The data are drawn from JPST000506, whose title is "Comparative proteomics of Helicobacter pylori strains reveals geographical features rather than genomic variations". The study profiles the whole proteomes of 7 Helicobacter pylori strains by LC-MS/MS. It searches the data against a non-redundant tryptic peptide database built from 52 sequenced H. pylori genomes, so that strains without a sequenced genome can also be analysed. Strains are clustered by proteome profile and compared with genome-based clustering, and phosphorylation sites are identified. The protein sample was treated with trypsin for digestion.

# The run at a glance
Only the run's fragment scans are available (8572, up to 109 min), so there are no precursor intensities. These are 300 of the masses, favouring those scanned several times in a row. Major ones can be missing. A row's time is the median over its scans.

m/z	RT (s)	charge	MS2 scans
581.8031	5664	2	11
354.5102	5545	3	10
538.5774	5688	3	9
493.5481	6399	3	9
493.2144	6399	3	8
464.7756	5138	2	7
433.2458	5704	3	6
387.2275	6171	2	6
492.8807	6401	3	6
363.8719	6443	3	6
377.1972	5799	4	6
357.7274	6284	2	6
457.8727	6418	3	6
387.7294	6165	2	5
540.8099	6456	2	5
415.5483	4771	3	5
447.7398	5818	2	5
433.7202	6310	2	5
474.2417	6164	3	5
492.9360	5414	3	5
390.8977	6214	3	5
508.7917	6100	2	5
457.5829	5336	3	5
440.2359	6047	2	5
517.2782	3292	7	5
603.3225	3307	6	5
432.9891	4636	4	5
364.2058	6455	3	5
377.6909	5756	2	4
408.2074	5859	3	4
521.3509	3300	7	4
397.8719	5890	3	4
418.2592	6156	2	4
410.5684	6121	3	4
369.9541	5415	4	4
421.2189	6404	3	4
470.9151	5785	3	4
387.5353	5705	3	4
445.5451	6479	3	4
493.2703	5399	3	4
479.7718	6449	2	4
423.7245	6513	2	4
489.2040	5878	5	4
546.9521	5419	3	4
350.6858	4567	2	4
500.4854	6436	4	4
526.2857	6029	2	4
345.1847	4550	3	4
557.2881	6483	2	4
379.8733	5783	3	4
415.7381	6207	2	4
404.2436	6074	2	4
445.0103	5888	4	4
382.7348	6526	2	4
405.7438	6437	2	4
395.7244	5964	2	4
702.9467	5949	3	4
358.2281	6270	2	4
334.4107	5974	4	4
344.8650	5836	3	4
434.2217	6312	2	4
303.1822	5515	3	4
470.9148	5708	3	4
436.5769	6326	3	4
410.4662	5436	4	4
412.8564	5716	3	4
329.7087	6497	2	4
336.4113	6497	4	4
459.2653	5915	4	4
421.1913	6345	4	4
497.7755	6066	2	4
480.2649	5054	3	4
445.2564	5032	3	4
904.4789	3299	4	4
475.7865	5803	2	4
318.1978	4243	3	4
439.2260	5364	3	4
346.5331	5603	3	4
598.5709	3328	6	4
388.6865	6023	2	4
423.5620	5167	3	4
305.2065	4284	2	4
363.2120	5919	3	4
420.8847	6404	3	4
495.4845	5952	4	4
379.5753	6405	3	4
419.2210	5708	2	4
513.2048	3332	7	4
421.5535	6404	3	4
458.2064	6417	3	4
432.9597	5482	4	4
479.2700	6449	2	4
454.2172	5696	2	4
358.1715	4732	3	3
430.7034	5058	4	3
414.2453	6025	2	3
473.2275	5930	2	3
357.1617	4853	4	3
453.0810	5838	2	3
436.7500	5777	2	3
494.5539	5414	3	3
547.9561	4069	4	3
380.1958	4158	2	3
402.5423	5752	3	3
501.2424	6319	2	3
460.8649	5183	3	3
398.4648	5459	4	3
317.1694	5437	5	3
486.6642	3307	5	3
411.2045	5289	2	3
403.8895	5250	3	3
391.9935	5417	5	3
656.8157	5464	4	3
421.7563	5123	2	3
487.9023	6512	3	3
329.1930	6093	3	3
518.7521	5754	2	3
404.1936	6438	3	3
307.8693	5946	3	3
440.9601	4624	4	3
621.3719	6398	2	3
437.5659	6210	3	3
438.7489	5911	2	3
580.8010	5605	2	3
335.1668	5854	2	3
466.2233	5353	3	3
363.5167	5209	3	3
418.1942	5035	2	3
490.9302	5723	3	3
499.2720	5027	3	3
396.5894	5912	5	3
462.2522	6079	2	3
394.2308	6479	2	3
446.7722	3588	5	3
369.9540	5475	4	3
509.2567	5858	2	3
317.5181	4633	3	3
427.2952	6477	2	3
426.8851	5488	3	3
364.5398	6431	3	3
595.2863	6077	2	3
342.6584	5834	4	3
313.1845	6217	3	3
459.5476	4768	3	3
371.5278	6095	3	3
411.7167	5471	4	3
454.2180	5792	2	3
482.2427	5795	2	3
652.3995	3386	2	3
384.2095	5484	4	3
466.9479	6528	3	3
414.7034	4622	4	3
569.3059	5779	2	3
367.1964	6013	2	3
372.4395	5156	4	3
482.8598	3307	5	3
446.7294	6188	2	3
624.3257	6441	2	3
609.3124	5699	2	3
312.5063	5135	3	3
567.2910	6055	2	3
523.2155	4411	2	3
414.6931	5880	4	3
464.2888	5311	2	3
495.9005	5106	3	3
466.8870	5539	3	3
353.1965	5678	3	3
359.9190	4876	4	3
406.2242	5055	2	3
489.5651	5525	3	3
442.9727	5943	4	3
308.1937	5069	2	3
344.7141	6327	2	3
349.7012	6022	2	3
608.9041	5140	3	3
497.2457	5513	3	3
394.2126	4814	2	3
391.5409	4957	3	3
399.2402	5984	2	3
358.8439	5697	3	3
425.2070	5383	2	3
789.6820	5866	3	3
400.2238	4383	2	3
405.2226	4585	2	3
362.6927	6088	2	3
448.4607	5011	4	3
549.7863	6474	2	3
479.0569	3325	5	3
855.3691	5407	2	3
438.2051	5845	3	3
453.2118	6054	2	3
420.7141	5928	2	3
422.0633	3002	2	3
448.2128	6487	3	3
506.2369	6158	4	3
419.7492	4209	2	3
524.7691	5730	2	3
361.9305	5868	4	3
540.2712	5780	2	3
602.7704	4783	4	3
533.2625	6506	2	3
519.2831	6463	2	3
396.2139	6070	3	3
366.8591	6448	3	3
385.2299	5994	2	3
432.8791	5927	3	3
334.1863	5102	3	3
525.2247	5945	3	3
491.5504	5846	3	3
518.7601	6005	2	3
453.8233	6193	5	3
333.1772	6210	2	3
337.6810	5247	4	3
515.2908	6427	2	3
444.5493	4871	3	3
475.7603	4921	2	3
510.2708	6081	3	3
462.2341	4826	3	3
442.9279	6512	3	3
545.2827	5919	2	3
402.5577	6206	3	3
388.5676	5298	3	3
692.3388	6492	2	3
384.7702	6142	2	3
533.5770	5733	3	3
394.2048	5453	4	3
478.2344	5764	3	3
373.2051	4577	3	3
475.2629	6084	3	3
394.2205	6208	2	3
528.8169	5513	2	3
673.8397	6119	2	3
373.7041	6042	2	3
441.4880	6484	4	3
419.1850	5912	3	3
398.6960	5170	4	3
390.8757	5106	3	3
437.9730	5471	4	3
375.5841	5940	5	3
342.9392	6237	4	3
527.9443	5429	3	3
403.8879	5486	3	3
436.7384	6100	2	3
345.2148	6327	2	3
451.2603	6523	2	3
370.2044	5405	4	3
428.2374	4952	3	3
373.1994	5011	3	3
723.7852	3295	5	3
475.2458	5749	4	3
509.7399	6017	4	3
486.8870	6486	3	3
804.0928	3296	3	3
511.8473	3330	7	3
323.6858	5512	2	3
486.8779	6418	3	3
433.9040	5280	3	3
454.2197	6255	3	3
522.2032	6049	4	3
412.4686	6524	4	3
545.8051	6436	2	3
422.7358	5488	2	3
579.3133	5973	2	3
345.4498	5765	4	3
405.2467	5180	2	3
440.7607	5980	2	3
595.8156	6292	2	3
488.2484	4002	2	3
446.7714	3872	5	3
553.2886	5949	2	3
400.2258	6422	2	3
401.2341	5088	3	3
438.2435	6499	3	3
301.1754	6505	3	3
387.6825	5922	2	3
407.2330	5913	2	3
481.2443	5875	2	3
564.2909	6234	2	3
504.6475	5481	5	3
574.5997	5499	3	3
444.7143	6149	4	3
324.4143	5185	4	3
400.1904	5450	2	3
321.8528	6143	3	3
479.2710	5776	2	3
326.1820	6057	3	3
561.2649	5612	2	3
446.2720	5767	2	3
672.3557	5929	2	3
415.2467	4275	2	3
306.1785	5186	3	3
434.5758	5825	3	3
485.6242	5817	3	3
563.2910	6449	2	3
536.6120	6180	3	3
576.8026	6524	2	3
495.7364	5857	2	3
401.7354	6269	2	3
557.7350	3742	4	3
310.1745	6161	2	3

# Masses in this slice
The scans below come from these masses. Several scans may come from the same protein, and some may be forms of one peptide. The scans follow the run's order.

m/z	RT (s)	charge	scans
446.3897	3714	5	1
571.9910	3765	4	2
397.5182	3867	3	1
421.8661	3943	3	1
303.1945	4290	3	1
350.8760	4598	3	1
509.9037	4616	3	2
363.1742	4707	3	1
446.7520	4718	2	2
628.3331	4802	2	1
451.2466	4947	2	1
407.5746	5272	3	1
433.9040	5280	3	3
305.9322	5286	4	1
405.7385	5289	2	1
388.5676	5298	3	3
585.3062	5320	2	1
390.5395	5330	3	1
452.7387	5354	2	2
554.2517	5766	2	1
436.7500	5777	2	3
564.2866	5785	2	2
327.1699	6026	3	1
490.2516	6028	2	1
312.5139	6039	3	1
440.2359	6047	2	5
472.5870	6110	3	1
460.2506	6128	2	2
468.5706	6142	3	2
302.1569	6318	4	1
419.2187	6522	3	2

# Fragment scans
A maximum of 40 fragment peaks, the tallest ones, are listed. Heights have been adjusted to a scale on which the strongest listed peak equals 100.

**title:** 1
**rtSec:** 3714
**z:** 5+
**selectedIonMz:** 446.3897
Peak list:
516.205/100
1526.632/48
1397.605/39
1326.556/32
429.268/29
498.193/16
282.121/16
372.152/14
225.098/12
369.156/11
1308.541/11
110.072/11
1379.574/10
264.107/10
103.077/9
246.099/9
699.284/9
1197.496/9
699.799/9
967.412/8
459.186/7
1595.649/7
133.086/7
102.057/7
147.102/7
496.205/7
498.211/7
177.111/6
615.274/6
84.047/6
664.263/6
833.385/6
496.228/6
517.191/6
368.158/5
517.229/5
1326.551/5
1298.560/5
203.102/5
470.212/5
Possible peptides: {"TEHTHSHHTEEAESVGSHSE": "99%"}
From: Small ribosomal subunit protein bS6 (rpsF, P56013)
Assignments: 102.057 -> imm(E); 110.072 -> imm(H); 203.102 -> a2; 225.098 -> int(HS); 282.121 -> int(GSH); 368.158 -> b3; 372.152 -> y3; 459.186 -> y4; 498.193 -> y5-18; 516.205 -> y5; 615.274 -> y6; 699.284 -> b12^2; 699.799 -> y13^2; 967.412 -> b8; 1197.496 -> b10; 1298.560 -> a11; 1308.541 -> b11-18; 1326.551 -> b11; 1379.574 -> b12-18; 1397.605 -> b12; 1526.632 -> b13; 1595.649 -> b14-18

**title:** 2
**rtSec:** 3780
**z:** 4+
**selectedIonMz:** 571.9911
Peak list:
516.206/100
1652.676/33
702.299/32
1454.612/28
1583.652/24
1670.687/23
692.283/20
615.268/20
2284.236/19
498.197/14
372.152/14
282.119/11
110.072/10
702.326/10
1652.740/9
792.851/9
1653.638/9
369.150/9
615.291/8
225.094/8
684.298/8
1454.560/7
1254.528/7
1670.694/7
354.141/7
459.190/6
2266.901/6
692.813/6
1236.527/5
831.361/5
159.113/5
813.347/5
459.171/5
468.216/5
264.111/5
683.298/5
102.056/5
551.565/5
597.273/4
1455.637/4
Possible peptides: none found

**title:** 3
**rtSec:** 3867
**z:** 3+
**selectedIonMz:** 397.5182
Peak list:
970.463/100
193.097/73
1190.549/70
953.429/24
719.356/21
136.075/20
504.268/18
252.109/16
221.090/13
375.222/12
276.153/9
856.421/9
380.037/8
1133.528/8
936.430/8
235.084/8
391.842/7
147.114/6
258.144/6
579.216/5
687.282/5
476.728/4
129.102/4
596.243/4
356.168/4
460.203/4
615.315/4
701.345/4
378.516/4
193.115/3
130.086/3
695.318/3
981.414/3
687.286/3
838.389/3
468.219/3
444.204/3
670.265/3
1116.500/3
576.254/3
Possible peptides: {"GYNHSQEVEK": "99%"}
From: NAD(P)H-dependent oxidoreductase (F7218_07480, A0A5M8VN75)
Assignments: 129.102 -> y1-18; 130.086 -> y1-17; 136.075 -> imm(Y); 147.114 -> y1; 193.097 -> a2; 221.090 -> b2; 252.109 -> int(NH); 258.144 -> y2-18; 276.153 -> y2; 375.222 -> y3; 378.516 -> y9^3; 391.842 -> p-17^3; 476.728 -> y8-18^2; 504.268 -> y4; 670.265 -> b6-17; 687.286 -> b6; 701.345 -> y6-18; 719.356 -> y6; 838.389 -> y7-18; 856.421 -> y7; 953.429 -> y8-17; 970.463 -> y8; 1116.500 -> y9-17; 1133.528 -> y9; 1190.549 -> p

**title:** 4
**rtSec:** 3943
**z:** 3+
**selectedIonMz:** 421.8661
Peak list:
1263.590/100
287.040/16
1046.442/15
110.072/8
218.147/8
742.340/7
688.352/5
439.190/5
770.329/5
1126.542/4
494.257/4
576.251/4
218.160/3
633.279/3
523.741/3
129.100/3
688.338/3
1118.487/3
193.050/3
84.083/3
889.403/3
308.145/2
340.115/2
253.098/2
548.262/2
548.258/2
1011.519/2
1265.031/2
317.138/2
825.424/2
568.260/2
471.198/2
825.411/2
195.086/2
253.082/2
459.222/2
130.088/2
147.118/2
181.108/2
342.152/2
Possible peptides: {"HDSVHGHFEAK": "99%"}
From: Type I glyceraldehyde-3-phosphate dehydrogenase (gap, A0A7K1NZP3)
Assignments: 110.072 -> imm(H); 129.100 -> y1-18; 130.088 -> y1-17; 218.147 -> y2; 253.098 -> b2; 317.138 -> b6^2; 439.190 -> b4; 471.198 -> int(GHFE); 494.257 -> y4; 548.258 -> a5; 576.251 -> b5; 633.279 -> b6; 688.338 -> y6; 742.340 -> a7; 770.329 -> b7; 825.411 -> y7; 1011.519 -> y9; 1046.442 -> b9; 1126.542 -> y10; 1263.590 -> p

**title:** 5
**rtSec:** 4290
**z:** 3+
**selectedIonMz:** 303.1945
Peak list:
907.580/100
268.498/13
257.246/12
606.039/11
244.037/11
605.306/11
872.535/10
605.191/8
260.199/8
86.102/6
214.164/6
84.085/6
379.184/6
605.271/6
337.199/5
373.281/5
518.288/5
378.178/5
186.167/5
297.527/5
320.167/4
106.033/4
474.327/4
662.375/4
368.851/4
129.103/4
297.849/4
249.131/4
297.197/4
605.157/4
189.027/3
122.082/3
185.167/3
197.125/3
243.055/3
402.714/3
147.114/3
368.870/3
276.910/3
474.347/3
Possible peptides: {"KHAPTILK": "90%"}
From: mannose-1-phosphate guanylyltransferase (EGW01_01725, A0A3N5CJY6)
Assignments: 129.103 -> y1-18; 147.114 -> y1; 249.131 -> b2-17; 260.199 -> y2; 297.197 -> p-18^3; 320.167 -> b3-17; 337.199 -> b3; 373.281 -> y3; 474.327 -> y4; 907.580 -> p

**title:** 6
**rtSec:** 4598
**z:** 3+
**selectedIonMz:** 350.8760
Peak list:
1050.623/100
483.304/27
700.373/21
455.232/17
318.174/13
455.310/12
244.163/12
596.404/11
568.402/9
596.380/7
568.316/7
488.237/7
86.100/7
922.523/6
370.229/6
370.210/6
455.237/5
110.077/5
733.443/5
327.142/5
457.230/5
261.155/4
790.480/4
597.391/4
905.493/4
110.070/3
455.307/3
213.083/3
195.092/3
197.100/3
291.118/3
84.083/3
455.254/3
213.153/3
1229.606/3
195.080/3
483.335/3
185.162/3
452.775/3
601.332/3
Possible peptides: {"GRVGILHGNK": "90%"}
From: Tryptophan synthase beta chain (trpB, P56142)
Assignments: 110.070 -> imm(H); 197.100 -> b2-17; 261.155 -> y2; 318.174 -> y3; 455.237 -> y4; 455.307 -> a5; 483.304 -> b5; 568.316 -> y5; 596.380 -> b6; 733.443 -> b7; 790.480 -> b8

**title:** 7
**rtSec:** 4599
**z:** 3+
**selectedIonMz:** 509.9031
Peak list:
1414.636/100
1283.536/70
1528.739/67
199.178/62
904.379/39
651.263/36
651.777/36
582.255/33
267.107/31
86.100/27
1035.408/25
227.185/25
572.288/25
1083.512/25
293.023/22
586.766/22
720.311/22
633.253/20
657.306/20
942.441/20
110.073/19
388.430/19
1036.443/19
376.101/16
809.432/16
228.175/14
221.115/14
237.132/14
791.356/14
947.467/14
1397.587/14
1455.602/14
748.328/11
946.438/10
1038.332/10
Possible peptides: unassigned

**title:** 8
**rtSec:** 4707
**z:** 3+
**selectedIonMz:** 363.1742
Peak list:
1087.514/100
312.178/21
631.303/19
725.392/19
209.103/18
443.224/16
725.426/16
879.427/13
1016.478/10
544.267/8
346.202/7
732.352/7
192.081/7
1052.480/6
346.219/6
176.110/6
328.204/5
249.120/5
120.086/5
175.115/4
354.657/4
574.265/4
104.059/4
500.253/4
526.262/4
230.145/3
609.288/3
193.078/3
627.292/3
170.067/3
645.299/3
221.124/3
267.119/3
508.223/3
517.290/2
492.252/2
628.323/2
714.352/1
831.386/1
Possible peptides: {"AHFTSTMHR": "75%"}
Assignments: 209.103 -> b2; 312.178 -> y2; 443.224 -> y3; 526.262 -> y4-18; 544.267 -> y4; 627.292 -> b6-18; 631.303 -> y5; 645.299 -> b6; 714.352 -> y6-18; 732.352 -> y6; 879.427 -> y7; 1016.478 -> y8; 1087.514 -> p

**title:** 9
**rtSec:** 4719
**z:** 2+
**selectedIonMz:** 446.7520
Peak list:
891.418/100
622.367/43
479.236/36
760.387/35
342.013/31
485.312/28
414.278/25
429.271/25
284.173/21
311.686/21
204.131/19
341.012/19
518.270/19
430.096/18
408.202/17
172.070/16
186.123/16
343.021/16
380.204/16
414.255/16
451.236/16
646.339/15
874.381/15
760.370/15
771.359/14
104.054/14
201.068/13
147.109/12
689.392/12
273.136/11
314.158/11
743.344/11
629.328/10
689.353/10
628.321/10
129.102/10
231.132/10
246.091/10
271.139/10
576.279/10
Possible peptides: {"GNVHAPIGK": "99%"}
From: Large ribosomal subunit protein uL1 (rplA, P56029)
Assignments: 129.102 -> y1-18; 172.070 -> b2; 186.123 -> y2-18; 204.131 -> y2; 271.139 -> b3; 311.686 -> y6^2; 380.204 -> a4; 408.202 -> b4; 414.278 -> y4; 479.236 -> b5; 485.312 -> y5; 576.279 -> b6; 622.367 -> y6

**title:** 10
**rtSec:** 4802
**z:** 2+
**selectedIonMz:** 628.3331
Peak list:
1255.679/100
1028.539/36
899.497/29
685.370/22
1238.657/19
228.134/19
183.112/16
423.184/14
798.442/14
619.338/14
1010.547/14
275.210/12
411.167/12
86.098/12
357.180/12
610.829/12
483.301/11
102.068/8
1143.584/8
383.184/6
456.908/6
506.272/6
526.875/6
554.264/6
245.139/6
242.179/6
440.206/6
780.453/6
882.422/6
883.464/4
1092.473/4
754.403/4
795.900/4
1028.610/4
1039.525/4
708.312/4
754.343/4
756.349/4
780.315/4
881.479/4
Possible peptides: {"LNETLSDHAKK": "99%"}
From: NAD(P)H-dependent oxidoreductase (F7218_07480, A0A5M8VN75)
Assignments: 86.098 -> imm(L/I); 228.134 -> b2; 275.210 -> y2; 357.180 -> b3; 411.167 -> int(SDHA); 440.206 -> b4-18; 483.301 -> y4; 619.338 -> p-18^2; 685.370 -> y6; 756.349 -> b7-17; 798.442 -> y7; 881.479 -> y8-18; 899.497 -> y8; 1010.547 -> y9-18; 1028.539 -> y9

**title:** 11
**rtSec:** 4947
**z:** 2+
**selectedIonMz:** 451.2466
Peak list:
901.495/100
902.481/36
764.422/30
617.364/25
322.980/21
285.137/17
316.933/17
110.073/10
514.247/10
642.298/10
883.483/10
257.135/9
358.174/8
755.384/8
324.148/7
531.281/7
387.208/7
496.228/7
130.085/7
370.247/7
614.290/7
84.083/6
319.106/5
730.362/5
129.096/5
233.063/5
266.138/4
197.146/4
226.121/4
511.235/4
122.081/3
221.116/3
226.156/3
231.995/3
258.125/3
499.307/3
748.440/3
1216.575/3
Possible peptides: {"HFTQQLK": "98%"}
From: Flagellar hook-length control protein FliK (DD776_04890, A0A496JAF0)
Assignments: 110.073 -> imm(H); 130.085 -> y1-17; 257.135 -> a2; 285.137 -> b2; 358.174 -> int(TQQ); 370.247 -> y3-18; 496.228 -> b4-18; 514.247 -> b4; 617.364 -> y5; 642.298 -> b5; 755.384 -> b6; 764.422 -> y6; 901.495 -> p

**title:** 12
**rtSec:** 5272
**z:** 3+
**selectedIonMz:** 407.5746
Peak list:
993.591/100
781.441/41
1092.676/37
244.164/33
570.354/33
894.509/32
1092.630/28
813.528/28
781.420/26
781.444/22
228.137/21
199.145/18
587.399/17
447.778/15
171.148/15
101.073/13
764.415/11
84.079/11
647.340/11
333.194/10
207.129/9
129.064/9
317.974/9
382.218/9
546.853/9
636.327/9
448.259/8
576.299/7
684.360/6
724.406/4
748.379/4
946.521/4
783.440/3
Possible peptides: unassigned

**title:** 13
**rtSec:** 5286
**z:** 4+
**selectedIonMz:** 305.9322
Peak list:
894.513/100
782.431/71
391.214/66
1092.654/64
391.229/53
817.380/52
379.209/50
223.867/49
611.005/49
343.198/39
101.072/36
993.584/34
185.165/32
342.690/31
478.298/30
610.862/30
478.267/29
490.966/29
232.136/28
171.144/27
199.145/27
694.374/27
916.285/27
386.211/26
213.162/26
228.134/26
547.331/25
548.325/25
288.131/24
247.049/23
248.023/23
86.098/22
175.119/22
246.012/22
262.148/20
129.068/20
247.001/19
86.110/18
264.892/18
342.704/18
Possible peptides: {"GAVVLPH[Carbamidomethyl]GTGKK": "25%", "GAVVLPHGTGK[Carbamidomethyl]K": "10%"}
From: Large ribosomal subunit protein uL1 (rplA, P56029), if the peptide is right
Assignments, assuming the first: 86.098 -> imm(L/I); 101.072 -> a2; 129.068 -> b2; 228.134 -> b3; 342.690 -> y6^2; 391.214 -> y7^2; 894.513 -> y8; 993.584 -> y9; 1092.654 -> y10

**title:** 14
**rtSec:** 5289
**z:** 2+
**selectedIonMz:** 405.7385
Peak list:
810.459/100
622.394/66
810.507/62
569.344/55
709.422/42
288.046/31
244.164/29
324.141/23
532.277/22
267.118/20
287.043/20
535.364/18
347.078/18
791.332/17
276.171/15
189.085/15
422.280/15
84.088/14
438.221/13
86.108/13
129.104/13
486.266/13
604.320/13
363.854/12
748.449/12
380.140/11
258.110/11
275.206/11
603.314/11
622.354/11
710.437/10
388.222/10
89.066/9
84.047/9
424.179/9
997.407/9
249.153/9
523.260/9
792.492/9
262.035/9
Possible peptides: {"TSSIFKK": "99%"}
From: a variant or close relative of Type I restriction enzyme endonuclease subunit (EGW01_05705, A0A3N5CF31)
Assignments: 129.104 -> y1-18; 189.085 -> b2; 258.110 -> b3-18; 275.206 -> y2; 422.280 -> y3; 535.364 -> y4; 622.394 -> y5; 709.422 -> y6

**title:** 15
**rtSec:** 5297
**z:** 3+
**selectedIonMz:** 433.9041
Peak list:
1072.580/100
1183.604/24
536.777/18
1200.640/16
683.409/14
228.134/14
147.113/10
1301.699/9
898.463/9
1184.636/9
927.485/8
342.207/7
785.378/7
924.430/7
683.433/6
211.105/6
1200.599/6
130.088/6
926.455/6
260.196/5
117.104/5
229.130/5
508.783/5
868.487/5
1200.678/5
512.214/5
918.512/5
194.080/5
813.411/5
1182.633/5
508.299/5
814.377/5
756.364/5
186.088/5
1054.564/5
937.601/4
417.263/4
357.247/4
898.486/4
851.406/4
Possible peptides: {"VQGPGSGRETAIK": "90%"}
From: Small ribosomal subunit protein uS11 (rpsK, Q9ZJT3)
Assignments: 130.088 -> y1-17; 147.113 -> y1; 186.088 -> int(QG); 211.105 -> b2-17; 228.134 -> b2; 260.196 -> y2; 851.406 -> b9-17; 918.512 -> y9; 1054.564 -> y11-18; 1072.580 -> y11; 1182.633 -> y12-18; 1183.604 -> y12-17; 1200.640 -> y12

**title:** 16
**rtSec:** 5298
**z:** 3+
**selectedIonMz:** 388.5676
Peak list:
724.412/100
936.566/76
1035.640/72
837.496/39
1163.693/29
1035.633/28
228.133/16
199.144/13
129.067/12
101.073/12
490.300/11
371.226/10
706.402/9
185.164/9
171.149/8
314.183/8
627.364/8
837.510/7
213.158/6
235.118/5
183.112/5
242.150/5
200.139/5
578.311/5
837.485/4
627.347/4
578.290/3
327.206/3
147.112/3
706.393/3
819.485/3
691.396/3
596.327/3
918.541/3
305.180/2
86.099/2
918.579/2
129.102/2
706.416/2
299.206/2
Possible peptides: {"GAVVLPHGTGKK": "99%"}
From: Large ribosomal subunit protein uL1 (rplA, P56029)
Assignments: 86.099 -> imm(L/I); 129.067 -> b2; 129.102 -> y1-18; 147.112 -> y1; 171.149 -> int(VV-28); 185.164 -> int(VL-28); 199.144 -> int(VV); 200.139 -> a3; 213.158 -> int(VL); 228.133 -> b3; 235.118 -> int(PH); 299.206 -> a4; 305.180 -> y6-18^2; 314.183 -> y6^2; 327.206 -> b4; 490.300 -> y5; 627.364 -> y6; 706.402 -> y7-18; 724.412 -> y7; 819.485 -> y8-18; 837.496 -> y8; 936.566 -> y9; 1035.633 -> y10; 1163.693 -> p

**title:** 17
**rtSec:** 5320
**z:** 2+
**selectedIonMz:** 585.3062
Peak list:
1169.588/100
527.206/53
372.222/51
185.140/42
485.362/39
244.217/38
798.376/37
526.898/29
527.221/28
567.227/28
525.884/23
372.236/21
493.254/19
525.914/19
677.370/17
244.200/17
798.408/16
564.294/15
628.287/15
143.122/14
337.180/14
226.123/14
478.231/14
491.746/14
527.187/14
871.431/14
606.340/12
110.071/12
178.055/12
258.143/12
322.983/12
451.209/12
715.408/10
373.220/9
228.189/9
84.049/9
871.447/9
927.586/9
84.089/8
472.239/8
Possible peptides: {"GIQGHAAYPQK": "90%"}
From: a variant or close relative of Succinyl-diaminopimelate desuccinylase (dapE, O25002)
Assignments: 110.071 -> imm(H); 258.143 -> y2-17; 372.222 -> y3; 491.746 -> y9-17^2; 493.254 -> b5; 564.294 -> b6; 677.370 -> y6; 798.376 -> b8; 871.447 -> y8

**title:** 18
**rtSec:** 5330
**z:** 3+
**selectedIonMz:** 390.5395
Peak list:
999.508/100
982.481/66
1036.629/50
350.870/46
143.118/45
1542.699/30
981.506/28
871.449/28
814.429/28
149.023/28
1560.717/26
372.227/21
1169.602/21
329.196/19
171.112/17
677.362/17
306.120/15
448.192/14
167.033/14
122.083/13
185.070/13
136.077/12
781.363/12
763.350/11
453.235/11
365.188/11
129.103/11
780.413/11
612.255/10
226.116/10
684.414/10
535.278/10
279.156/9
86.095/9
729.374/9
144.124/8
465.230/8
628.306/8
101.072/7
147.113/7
Same neutral mass as scan 17, at another charge and at about the same time. The peaks in common include that scan's y3, y6 and y8.
Possible peptides: {"GIQGHAAYPQK": "99%"}
From: a variant or close relative of Succinyl-diaminopimelate desuccinylase (dapE, O25002)
Assignments: 86.095 -> imm(L/I); 101.072 -> imm(Q); 129.103 -> y1-18; 136.077 -> imm(Y); 143.118 -> a2; 147.113 -> y1; 171.112 -> b2; 372.227 -> y3; 535.278 -> y4; 677.362 -> y6; 781.363 -> b8-17; 814.429 -> y7; 871.449 -> y8; 982.481 -> y9-17; 999.508 -> y9

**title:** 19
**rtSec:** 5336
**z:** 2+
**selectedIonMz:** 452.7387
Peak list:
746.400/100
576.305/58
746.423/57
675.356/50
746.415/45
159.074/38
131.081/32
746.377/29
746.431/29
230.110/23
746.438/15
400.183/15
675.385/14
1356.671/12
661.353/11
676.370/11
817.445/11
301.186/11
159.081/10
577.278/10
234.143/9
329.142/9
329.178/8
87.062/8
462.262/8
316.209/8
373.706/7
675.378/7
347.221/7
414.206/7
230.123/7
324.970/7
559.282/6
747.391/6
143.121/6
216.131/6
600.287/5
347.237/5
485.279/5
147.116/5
Possible peptides: {"SAAVNDLSK": "99%"}
From: Cytotoxin associated protein A (cagA, Q60FQ7)
Assignments: 131.081 -> a2; 159.074 -> b2; 216.131 -> y2-18; 230.110 -> b3; 234.143 -> y2; 301.186 -> a4; 329.142 -> int(VND); 329.178 -> b4; 373.706 -> y7^2; 400.183 -> int(AVND); 462.262 -> y4; 559.282 -> y5-17; 576.305 -> y5; 675.378 -> y6; 746.400 -> y7; 817.445 -> y8

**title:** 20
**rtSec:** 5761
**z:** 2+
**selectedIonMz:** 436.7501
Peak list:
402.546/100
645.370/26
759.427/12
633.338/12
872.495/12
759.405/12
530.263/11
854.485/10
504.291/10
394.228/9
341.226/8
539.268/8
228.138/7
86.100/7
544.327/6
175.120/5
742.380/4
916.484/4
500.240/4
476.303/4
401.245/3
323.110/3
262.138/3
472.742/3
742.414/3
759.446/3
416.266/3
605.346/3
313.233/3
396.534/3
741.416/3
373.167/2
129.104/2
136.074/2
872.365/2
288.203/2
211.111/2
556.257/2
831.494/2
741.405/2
Possible peptides: {"INTQQIR": "99%"}
From: a variant or close relative of Cytotoxin associated protein A (cagA, Q60FQ7)
Assignments: 175.120 -> y1; 211.111 -> b2-17; 228.138 -> b2; 288.203 -> y2; 416.266 -> y3; 544.327 -> y4; 645.370 -> y5; 741.405 -> y6-18; 742.380 -> y6-17; 759.405 -> y6; 872.495 -> p

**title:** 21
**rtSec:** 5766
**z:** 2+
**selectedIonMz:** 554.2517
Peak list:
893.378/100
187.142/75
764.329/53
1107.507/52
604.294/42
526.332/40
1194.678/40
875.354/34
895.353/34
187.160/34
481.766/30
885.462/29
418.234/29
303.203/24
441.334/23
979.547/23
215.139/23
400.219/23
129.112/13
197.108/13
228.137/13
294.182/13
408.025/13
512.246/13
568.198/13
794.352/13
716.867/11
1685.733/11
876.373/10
Possible peptides: {"TLEC[Carbamidomethyl]GEN[Deamidated]GVK": "98%"}
From: Succinyl-diaminopimelate desuccinylase (dapE, O25002)
Assignments: 187.142 -> a2; 215.139 -> b2; 303.203 -> y3; 400.219 -> y4-18; 418.234 -> y4; 604.294 -> y6; 764.329 -> y7; 875.354 -> y8-18; 893.378 -> y8; 1107.507 -> p

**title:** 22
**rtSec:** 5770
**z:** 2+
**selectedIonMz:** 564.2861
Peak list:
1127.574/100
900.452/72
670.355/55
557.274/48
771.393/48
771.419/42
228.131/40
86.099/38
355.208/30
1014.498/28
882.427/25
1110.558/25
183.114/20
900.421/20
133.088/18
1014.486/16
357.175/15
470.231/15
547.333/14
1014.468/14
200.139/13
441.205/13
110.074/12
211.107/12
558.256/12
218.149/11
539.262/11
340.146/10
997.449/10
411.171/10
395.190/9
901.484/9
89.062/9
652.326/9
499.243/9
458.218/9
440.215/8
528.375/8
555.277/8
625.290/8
Compared with scan 10, the neutral mass is about 128.09 Da lighter. The peaks in common include that scan's b2 and b3. Shifted by that mass: scan 10's y4 to 355.208 (y3 here), y6 to 557.274 (y5 here), y7 to 670.355 (y6 here), y8 to 771.393 (y7 here), y9 to 900.452 (y8 here).
Possible peptides: {"LNETLSDHAK": "99%"}
From: NAD(P)H-dependent oxidoreductase (F7218_07480, A0A5M8VN75)
Assignments: 86.099 -> imm(L/I); 110.074 -> imm(H); 200.139 -> a2; 211.107 -> b2-17; 218.149 -> y2; 228.131 -> b2; 340.146 -> b3-17; 355.208 -> y3; 357.175 -> b3; 440.215 -> b4-18; 441.205 -> b4-17; 458.218 -> b4; 470.231 -> y4; 539.262 -> y5-18; 555.277 -> p-18^2; 557.274 -> y5; 670.355 -> y6; 771.393 -> y7; 882.427 -> y8-18; 900.452 -> y8; 997.449 -> y9-17; 1014.486 -> y9

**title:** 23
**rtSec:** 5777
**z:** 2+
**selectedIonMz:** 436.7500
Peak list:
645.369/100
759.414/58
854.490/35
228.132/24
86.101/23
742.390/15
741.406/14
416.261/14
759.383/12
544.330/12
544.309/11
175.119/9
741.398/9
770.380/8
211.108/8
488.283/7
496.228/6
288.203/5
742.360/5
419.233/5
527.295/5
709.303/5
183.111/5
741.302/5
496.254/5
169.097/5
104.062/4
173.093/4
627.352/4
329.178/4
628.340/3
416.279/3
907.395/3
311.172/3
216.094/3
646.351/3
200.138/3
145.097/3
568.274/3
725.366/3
The same precursor as scan 20 and at about the same time. Shared peaks include that scan's b2, y1, y2, y3, y4, y5 and y6.
Possible peptides: {"INTQQIR": "99%"}
From: a variant or close relative of Cytotoxin associated protein A (cagA, Q60FQ7)
Assignments: 175.119 -> y1; 200.138 -> a2; 211.108 -> b2-17; 228.132 -> b2; 288.203 -> y2; 311.172 -> b3-18; 329.178 -> b3; 416.261 -> y3; 527.295 -> y4-17; 544.330 -> y4; 568.274 -> b5-17; 627.352 -> y5-18; 628.340 -> y5-17; 645.369 -> y5; 741.398 -> y6-18; 742.390 -> y6-17; 759.414 -> y6

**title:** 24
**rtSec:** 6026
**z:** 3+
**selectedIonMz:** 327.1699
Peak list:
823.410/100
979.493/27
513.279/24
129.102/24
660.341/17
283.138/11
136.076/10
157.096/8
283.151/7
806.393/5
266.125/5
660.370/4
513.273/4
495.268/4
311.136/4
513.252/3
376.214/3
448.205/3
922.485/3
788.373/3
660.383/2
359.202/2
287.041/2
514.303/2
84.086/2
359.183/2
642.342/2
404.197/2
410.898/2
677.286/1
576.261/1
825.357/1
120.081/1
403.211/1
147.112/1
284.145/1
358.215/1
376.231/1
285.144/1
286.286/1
Possible peptides: {"GVYFHQTK": "99%"}
From: ABC transporter substrate-binding protein (F7218_00975, A0A7K1NYG6)
Assignments: 120.081 -> imm(F); 129.102 -> a2; 136.076 -> imm(Y); 147.112 -> y1; 157.096 -> b2; 266.125 -> int(HQ); 311.136 -> int(YF); 358.215 -> y3-18; 376.214 -> y3; 403.211 -> y6-18^2; 495.268 -> y4-18; 513.279 -> y4; 642.342 -> y5-18; 660.341 -> y5; 806.393 -> y6-17; 823.410 -> y6; 922.485 -> y7; 979.493 -> p

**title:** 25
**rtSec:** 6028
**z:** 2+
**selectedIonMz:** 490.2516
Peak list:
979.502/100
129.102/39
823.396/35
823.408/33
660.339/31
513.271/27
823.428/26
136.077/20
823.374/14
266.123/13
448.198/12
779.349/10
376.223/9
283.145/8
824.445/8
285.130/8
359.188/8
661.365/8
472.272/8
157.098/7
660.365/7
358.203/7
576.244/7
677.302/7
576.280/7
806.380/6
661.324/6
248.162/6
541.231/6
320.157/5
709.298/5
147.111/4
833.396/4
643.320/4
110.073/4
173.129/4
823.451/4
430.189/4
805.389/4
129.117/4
The same neutral mass as scan 24, in a different charge state and at about the same time. The peaks in common include that scan's b2, y1, y3, y4, y5 and y6.
Possible peptides: {"GVYFHQTK": "99%"}
From: ABC transporter substrate-binding protein (F7218_00975, A0A7K1NYG6)
Assignments: 110.073 -> imm(H); 129.102 -> a2; 136.077 -> imm(Y); 147.111 -> y1; 157.098 -> b2; 248.162 -> y2; 266.123 -> int(HQ); 320.157 -> b3; 358.203 -> y3-18; 359.188 -> y3-17; 376.223 -> y3; 448.198 -> int(YFH); 513.271 -> y4; 643.320 -> y5-17; 660.339 -> y5; 805.389 -> y6-18; 806.380 -> y6-17; 823.408 -> y6; 833.396 -> b7; 979.502 -> p

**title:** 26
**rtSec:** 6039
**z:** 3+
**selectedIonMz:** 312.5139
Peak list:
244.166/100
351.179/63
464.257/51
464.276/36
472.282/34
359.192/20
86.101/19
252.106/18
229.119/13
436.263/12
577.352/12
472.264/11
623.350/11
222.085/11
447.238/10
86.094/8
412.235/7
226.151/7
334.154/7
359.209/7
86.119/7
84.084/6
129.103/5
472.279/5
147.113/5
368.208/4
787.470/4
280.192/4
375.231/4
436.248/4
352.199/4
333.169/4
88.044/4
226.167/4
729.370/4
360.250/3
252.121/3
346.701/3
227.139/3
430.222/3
Possible peptides: {"NHVILDPK": "99%"}
From: Glycine--tRNA ligase beta subunit (glyS, P56454)
Assignments: 86.094 -> imm(L/I); 129.103 -> y1-18; 147.113 -> y1; 227.139 -> y2-17; 229.119 -> int(LD); 244.166 -> y2; 252.106 -> b2; 333.169 -> b3-18; 334.154 -> b3-17; 351.179 -> b3; 359.192 -> y3; 447.238 -> b4-17; 464.257 -> b4; 472.279 -> y4; 577.352 -> b5

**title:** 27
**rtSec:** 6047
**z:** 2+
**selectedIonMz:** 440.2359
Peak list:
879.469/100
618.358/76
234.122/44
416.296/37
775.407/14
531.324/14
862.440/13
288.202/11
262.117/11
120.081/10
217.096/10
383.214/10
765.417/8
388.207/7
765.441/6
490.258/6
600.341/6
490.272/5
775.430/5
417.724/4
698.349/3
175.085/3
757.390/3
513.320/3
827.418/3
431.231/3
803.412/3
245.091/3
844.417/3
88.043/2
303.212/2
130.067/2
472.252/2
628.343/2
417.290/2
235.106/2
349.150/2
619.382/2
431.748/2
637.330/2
Possible peptides: {"NFSDIRK": "99%"}
From: Cytotoxin associated protein A (cagA, Q60FQ7)
Assignments: 120.081 -> imm(F); 217.096 -> int(FS-18); 234.122 -> a2; 235.106 -> int(FS); 245.091 -> b2-17; 262.117 -> b2; 303.212 -> y2; 349.150 -> b3; 383.214 -> y6^2; 416.296 -> y3; 431.231 -> p-18^2; 472.252 -> int(SDIR); 513.320 -> y4-18; 531.324 -> y4; 600.341 -> y5-18; 618.358 -> y5; 765.417 -> y6; 879.469 -> p

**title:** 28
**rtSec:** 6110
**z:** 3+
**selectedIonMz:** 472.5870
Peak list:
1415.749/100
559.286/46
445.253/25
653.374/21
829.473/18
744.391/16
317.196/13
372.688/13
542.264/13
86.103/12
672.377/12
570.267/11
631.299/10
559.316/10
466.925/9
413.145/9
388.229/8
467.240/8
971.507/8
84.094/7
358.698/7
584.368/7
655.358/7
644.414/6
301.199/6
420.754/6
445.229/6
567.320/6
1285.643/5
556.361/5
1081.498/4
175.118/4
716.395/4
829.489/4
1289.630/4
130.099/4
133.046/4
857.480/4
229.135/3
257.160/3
Possible peptides: {"KRGEIC[Carbamidomethyl]INGAAAR": "98%"}
From: Aspartate 1-decarboxylase (panD, A0A7K1NZQ8)
Assignments: 175.118 -> y1; 317.196 -> y3; 372.688 -> b6^2; 388.229 -> y4; 445.253 -> y5; 542.264 -> y6-17; 559.286 -> y6; 567.320 -> b5-17; 655.358 -> y7-17; 672.377 -> y7; 744.391 -> b6; 829.473 -> a7; 857.480 -> b7; 971.507 -> b8; 1415.749 -> p

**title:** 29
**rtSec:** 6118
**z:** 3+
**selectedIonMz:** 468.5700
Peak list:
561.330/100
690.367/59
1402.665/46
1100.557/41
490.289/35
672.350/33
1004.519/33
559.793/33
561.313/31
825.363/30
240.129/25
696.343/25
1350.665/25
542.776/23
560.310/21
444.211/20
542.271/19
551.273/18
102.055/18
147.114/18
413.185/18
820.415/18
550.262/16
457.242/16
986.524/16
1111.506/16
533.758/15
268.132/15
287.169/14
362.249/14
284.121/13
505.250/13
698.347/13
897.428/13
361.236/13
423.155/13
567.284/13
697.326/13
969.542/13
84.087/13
Possible peptides: no reliable match

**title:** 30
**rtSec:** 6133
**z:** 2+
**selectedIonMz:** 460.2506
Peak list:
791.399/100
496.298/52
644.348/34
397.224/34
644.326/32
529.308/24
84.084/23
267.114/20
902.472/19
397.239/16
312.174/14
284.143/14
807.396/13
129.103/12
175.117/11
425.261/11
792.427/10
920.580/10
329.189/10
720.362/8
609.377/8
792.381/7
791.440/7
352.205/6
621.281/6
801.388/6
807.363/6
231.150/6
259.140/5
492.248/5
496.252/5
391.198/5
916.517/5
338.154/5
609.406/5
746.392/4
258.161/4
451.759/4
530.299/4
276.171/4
Possible peptides: {"KFDTVGPR": "99%"}
From: Protein translocase subunit SecF (secF, Q9ZJ65)
Assignments: 175.117 -> y1; 258.161 -> b2-18; 259.140 -> b2-17; 276.171 -> b2; 329.189 -> y3; 391.198 -> b3; 492.248 -> b4; 529.308 -> y5; 644.326 -> y6; 791.399 -> y7

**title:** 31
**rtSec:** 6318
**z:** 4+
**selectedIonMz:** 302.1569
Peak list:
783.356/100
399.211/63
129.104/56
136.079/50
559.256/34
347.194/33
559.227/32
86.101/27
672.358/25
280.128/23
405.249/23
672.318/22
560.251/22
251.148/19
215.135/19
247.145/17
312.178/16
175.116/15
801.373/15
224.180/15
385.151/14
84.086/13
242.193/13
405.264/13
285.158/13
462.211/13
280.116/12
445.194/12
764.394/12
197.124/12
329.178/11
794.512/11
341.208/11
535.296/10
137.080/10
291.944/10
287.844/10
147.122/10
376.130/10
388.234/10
Possible peptides: {"KIYEIC[Carbamidomethyl]SHR": "99%"}
From: Valine--tRNA ligase (valS, P56000)
Assignments: 175.116 -> y1; 224.180 -> b2-18; 280.128 -> y4^2; 312.178 -> y2; 399.211 -> y3; 405.249 -> b3; 672.318 -> y5; 783.356 -> y6-18; 801.373 -> y6

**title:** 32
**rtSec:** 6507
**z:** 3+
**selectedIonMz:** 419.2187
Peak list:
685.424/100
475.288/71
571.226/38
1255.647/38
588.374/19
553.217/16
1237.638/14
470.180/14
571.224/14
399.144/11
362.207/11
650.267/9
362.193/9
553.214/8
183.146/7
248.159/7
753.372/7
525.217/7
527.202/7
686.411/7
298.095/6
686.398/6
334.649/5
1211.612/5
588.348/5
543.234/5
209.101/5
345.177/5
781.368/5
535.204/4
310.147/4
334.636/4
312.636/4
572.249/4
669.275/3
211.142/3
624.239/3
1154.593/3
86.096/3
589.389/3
Possible peptides: {"TC[Carbamidomethyl]HATPLLNTK": "98%"}
From: a variant or close relative of Succinyl-diaminopimelate desuccinylase (dapE, O25002)
Assignments: 86.096 -> imm(L/I); 209.101 -> int(HA); 211.142 -> int(PL); 248.159 -> y2; 298.095 -> int(C[Carbamidomethyl]H); 334.649 -> b6^2; 345.177 -> y3-17; 362.207 -> y3; 399.144 -> b3; 470.180 -> b4; 475.288 -> y4; 543.234 -> a5; 553.217 -> b5-18; 571.226 -> b5; 588.374 -> y5; 650.267 -> b6-18; 685.424 -> y6; 753.372 -> a7; 781.368 -> b7; 1154.593 -> y10; 1255.647 -> p

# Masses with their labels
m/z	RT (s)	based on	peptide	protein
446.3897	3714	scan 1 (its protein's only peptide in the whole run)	TEHTHSHHTEEAESVGSHSE	rpsF (rests on one peptide)
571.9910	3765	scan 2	unlabelled	-
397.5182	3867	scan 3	GYNHSQEVEK	NAD(P)H-dependent oxidoreductase (A0A5M8VN75)
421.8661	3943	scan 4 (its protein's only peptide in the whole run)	HDSVHGHFEAK	gap (rests on one peptide)
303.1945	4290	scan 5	KHAPTILK	mannose-1-phosphate guanylyltransferase (A0A3N5CJY6)
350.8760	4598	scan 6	GRVGILHGNK	trpB
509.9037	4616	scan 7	unlabelled	-
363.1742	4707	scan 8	AHFTSTMHR (uncertain)	-
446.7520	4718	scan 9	GNVHAPIGK	rplA
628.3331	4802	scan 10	LNETLSDHAKK	NAD(P)H-dependent oxidoreductase (A0A5M8VN75)
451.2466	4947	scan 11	HFTQQLK	Flagellar hook-length control protein FliK (A0A496JAF0)
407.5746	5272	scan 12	unlabelled	-
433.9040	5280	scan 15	VQGPGSGRETAIK	rpsK
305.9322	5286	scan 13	GAVVLPH[Carbamidomethyl]GTGKK (only a guess)	rplA, if the peptide is right
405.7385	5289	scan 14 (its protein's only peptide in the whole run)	TSSIFKK	a variant or close relative of Type I restriction enzyme endonuclease subunit (A0A3N5CF31) (rests on one peptide)
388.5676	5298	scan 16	GAVVLPHGTGKK	rplA
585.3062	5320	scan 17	GIQGHAAYPQK	a variant or close relative of dapE
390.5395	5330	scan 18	GIQGHAAYPQK	a variant or close relative of dapE
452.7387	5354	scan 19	SAAVNDLSK	cagA
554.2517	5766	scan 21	TLEC[Carbamidomethyl]GEN[Deamidated]GVK	dapE
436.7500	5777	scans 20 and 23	INTQQIR	a variant or close relative of cagA
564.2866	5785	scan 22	LNETLSDHAK	NAD(P)H-dependent oxidoreductase (A0A5M8VN75)
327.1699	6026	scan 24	GVYFHQTK	ABC transporter substrate-binding protein (A0A7K1NYG6)
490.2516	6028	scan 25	GVYFHQTK	ABC transporter substrate-binding protein (A0A7K1NYG6)
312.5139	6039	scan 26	NHVILDPK	glyS
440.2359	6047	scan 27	NFSDIRK	cagA
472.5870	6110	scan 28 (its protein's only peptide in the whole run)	KRGEIC[Carbamidomethyl]INGAAAR	panD (rests on one peptide)
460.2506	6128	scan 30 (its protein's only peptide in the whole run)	KFDTVGPR	secF (rests on one peptide)
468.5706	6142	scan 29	unlabelled	-
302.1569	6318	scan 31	KIYEIC[Carbamidomethyl]SHR	valS
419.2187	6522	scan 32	TC[Carbamidomethyl]HATPLLNTK	a variant or close relative of dapE

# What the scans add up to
- Scans 3, 10 and 22: 3 peptides of NAD(P)H-dependent oxidoreductase (F7218_07480, A0A5M8VN75). These scans cover residues 20-30 and 47-56 of its 194 residues.
- Scans 9 and 16: 2 peptides of Large ribosomal subunit protein uL1 (rplA, P56029). These scans cover residues 62-73 and 170-178 of its 234 residues. Scan 13 may belong here too.
- Scans 17, 18, 21 and 32: 3 peptides of Succinyl-diaminopimelate desuccinylase (dapE, O25002) or of its close relatives.
- Scans 19, 20, 23 and 27: 3 peptides of Cytotoxin associated protein A (cagA, Q60FQ7) or of its close relatives.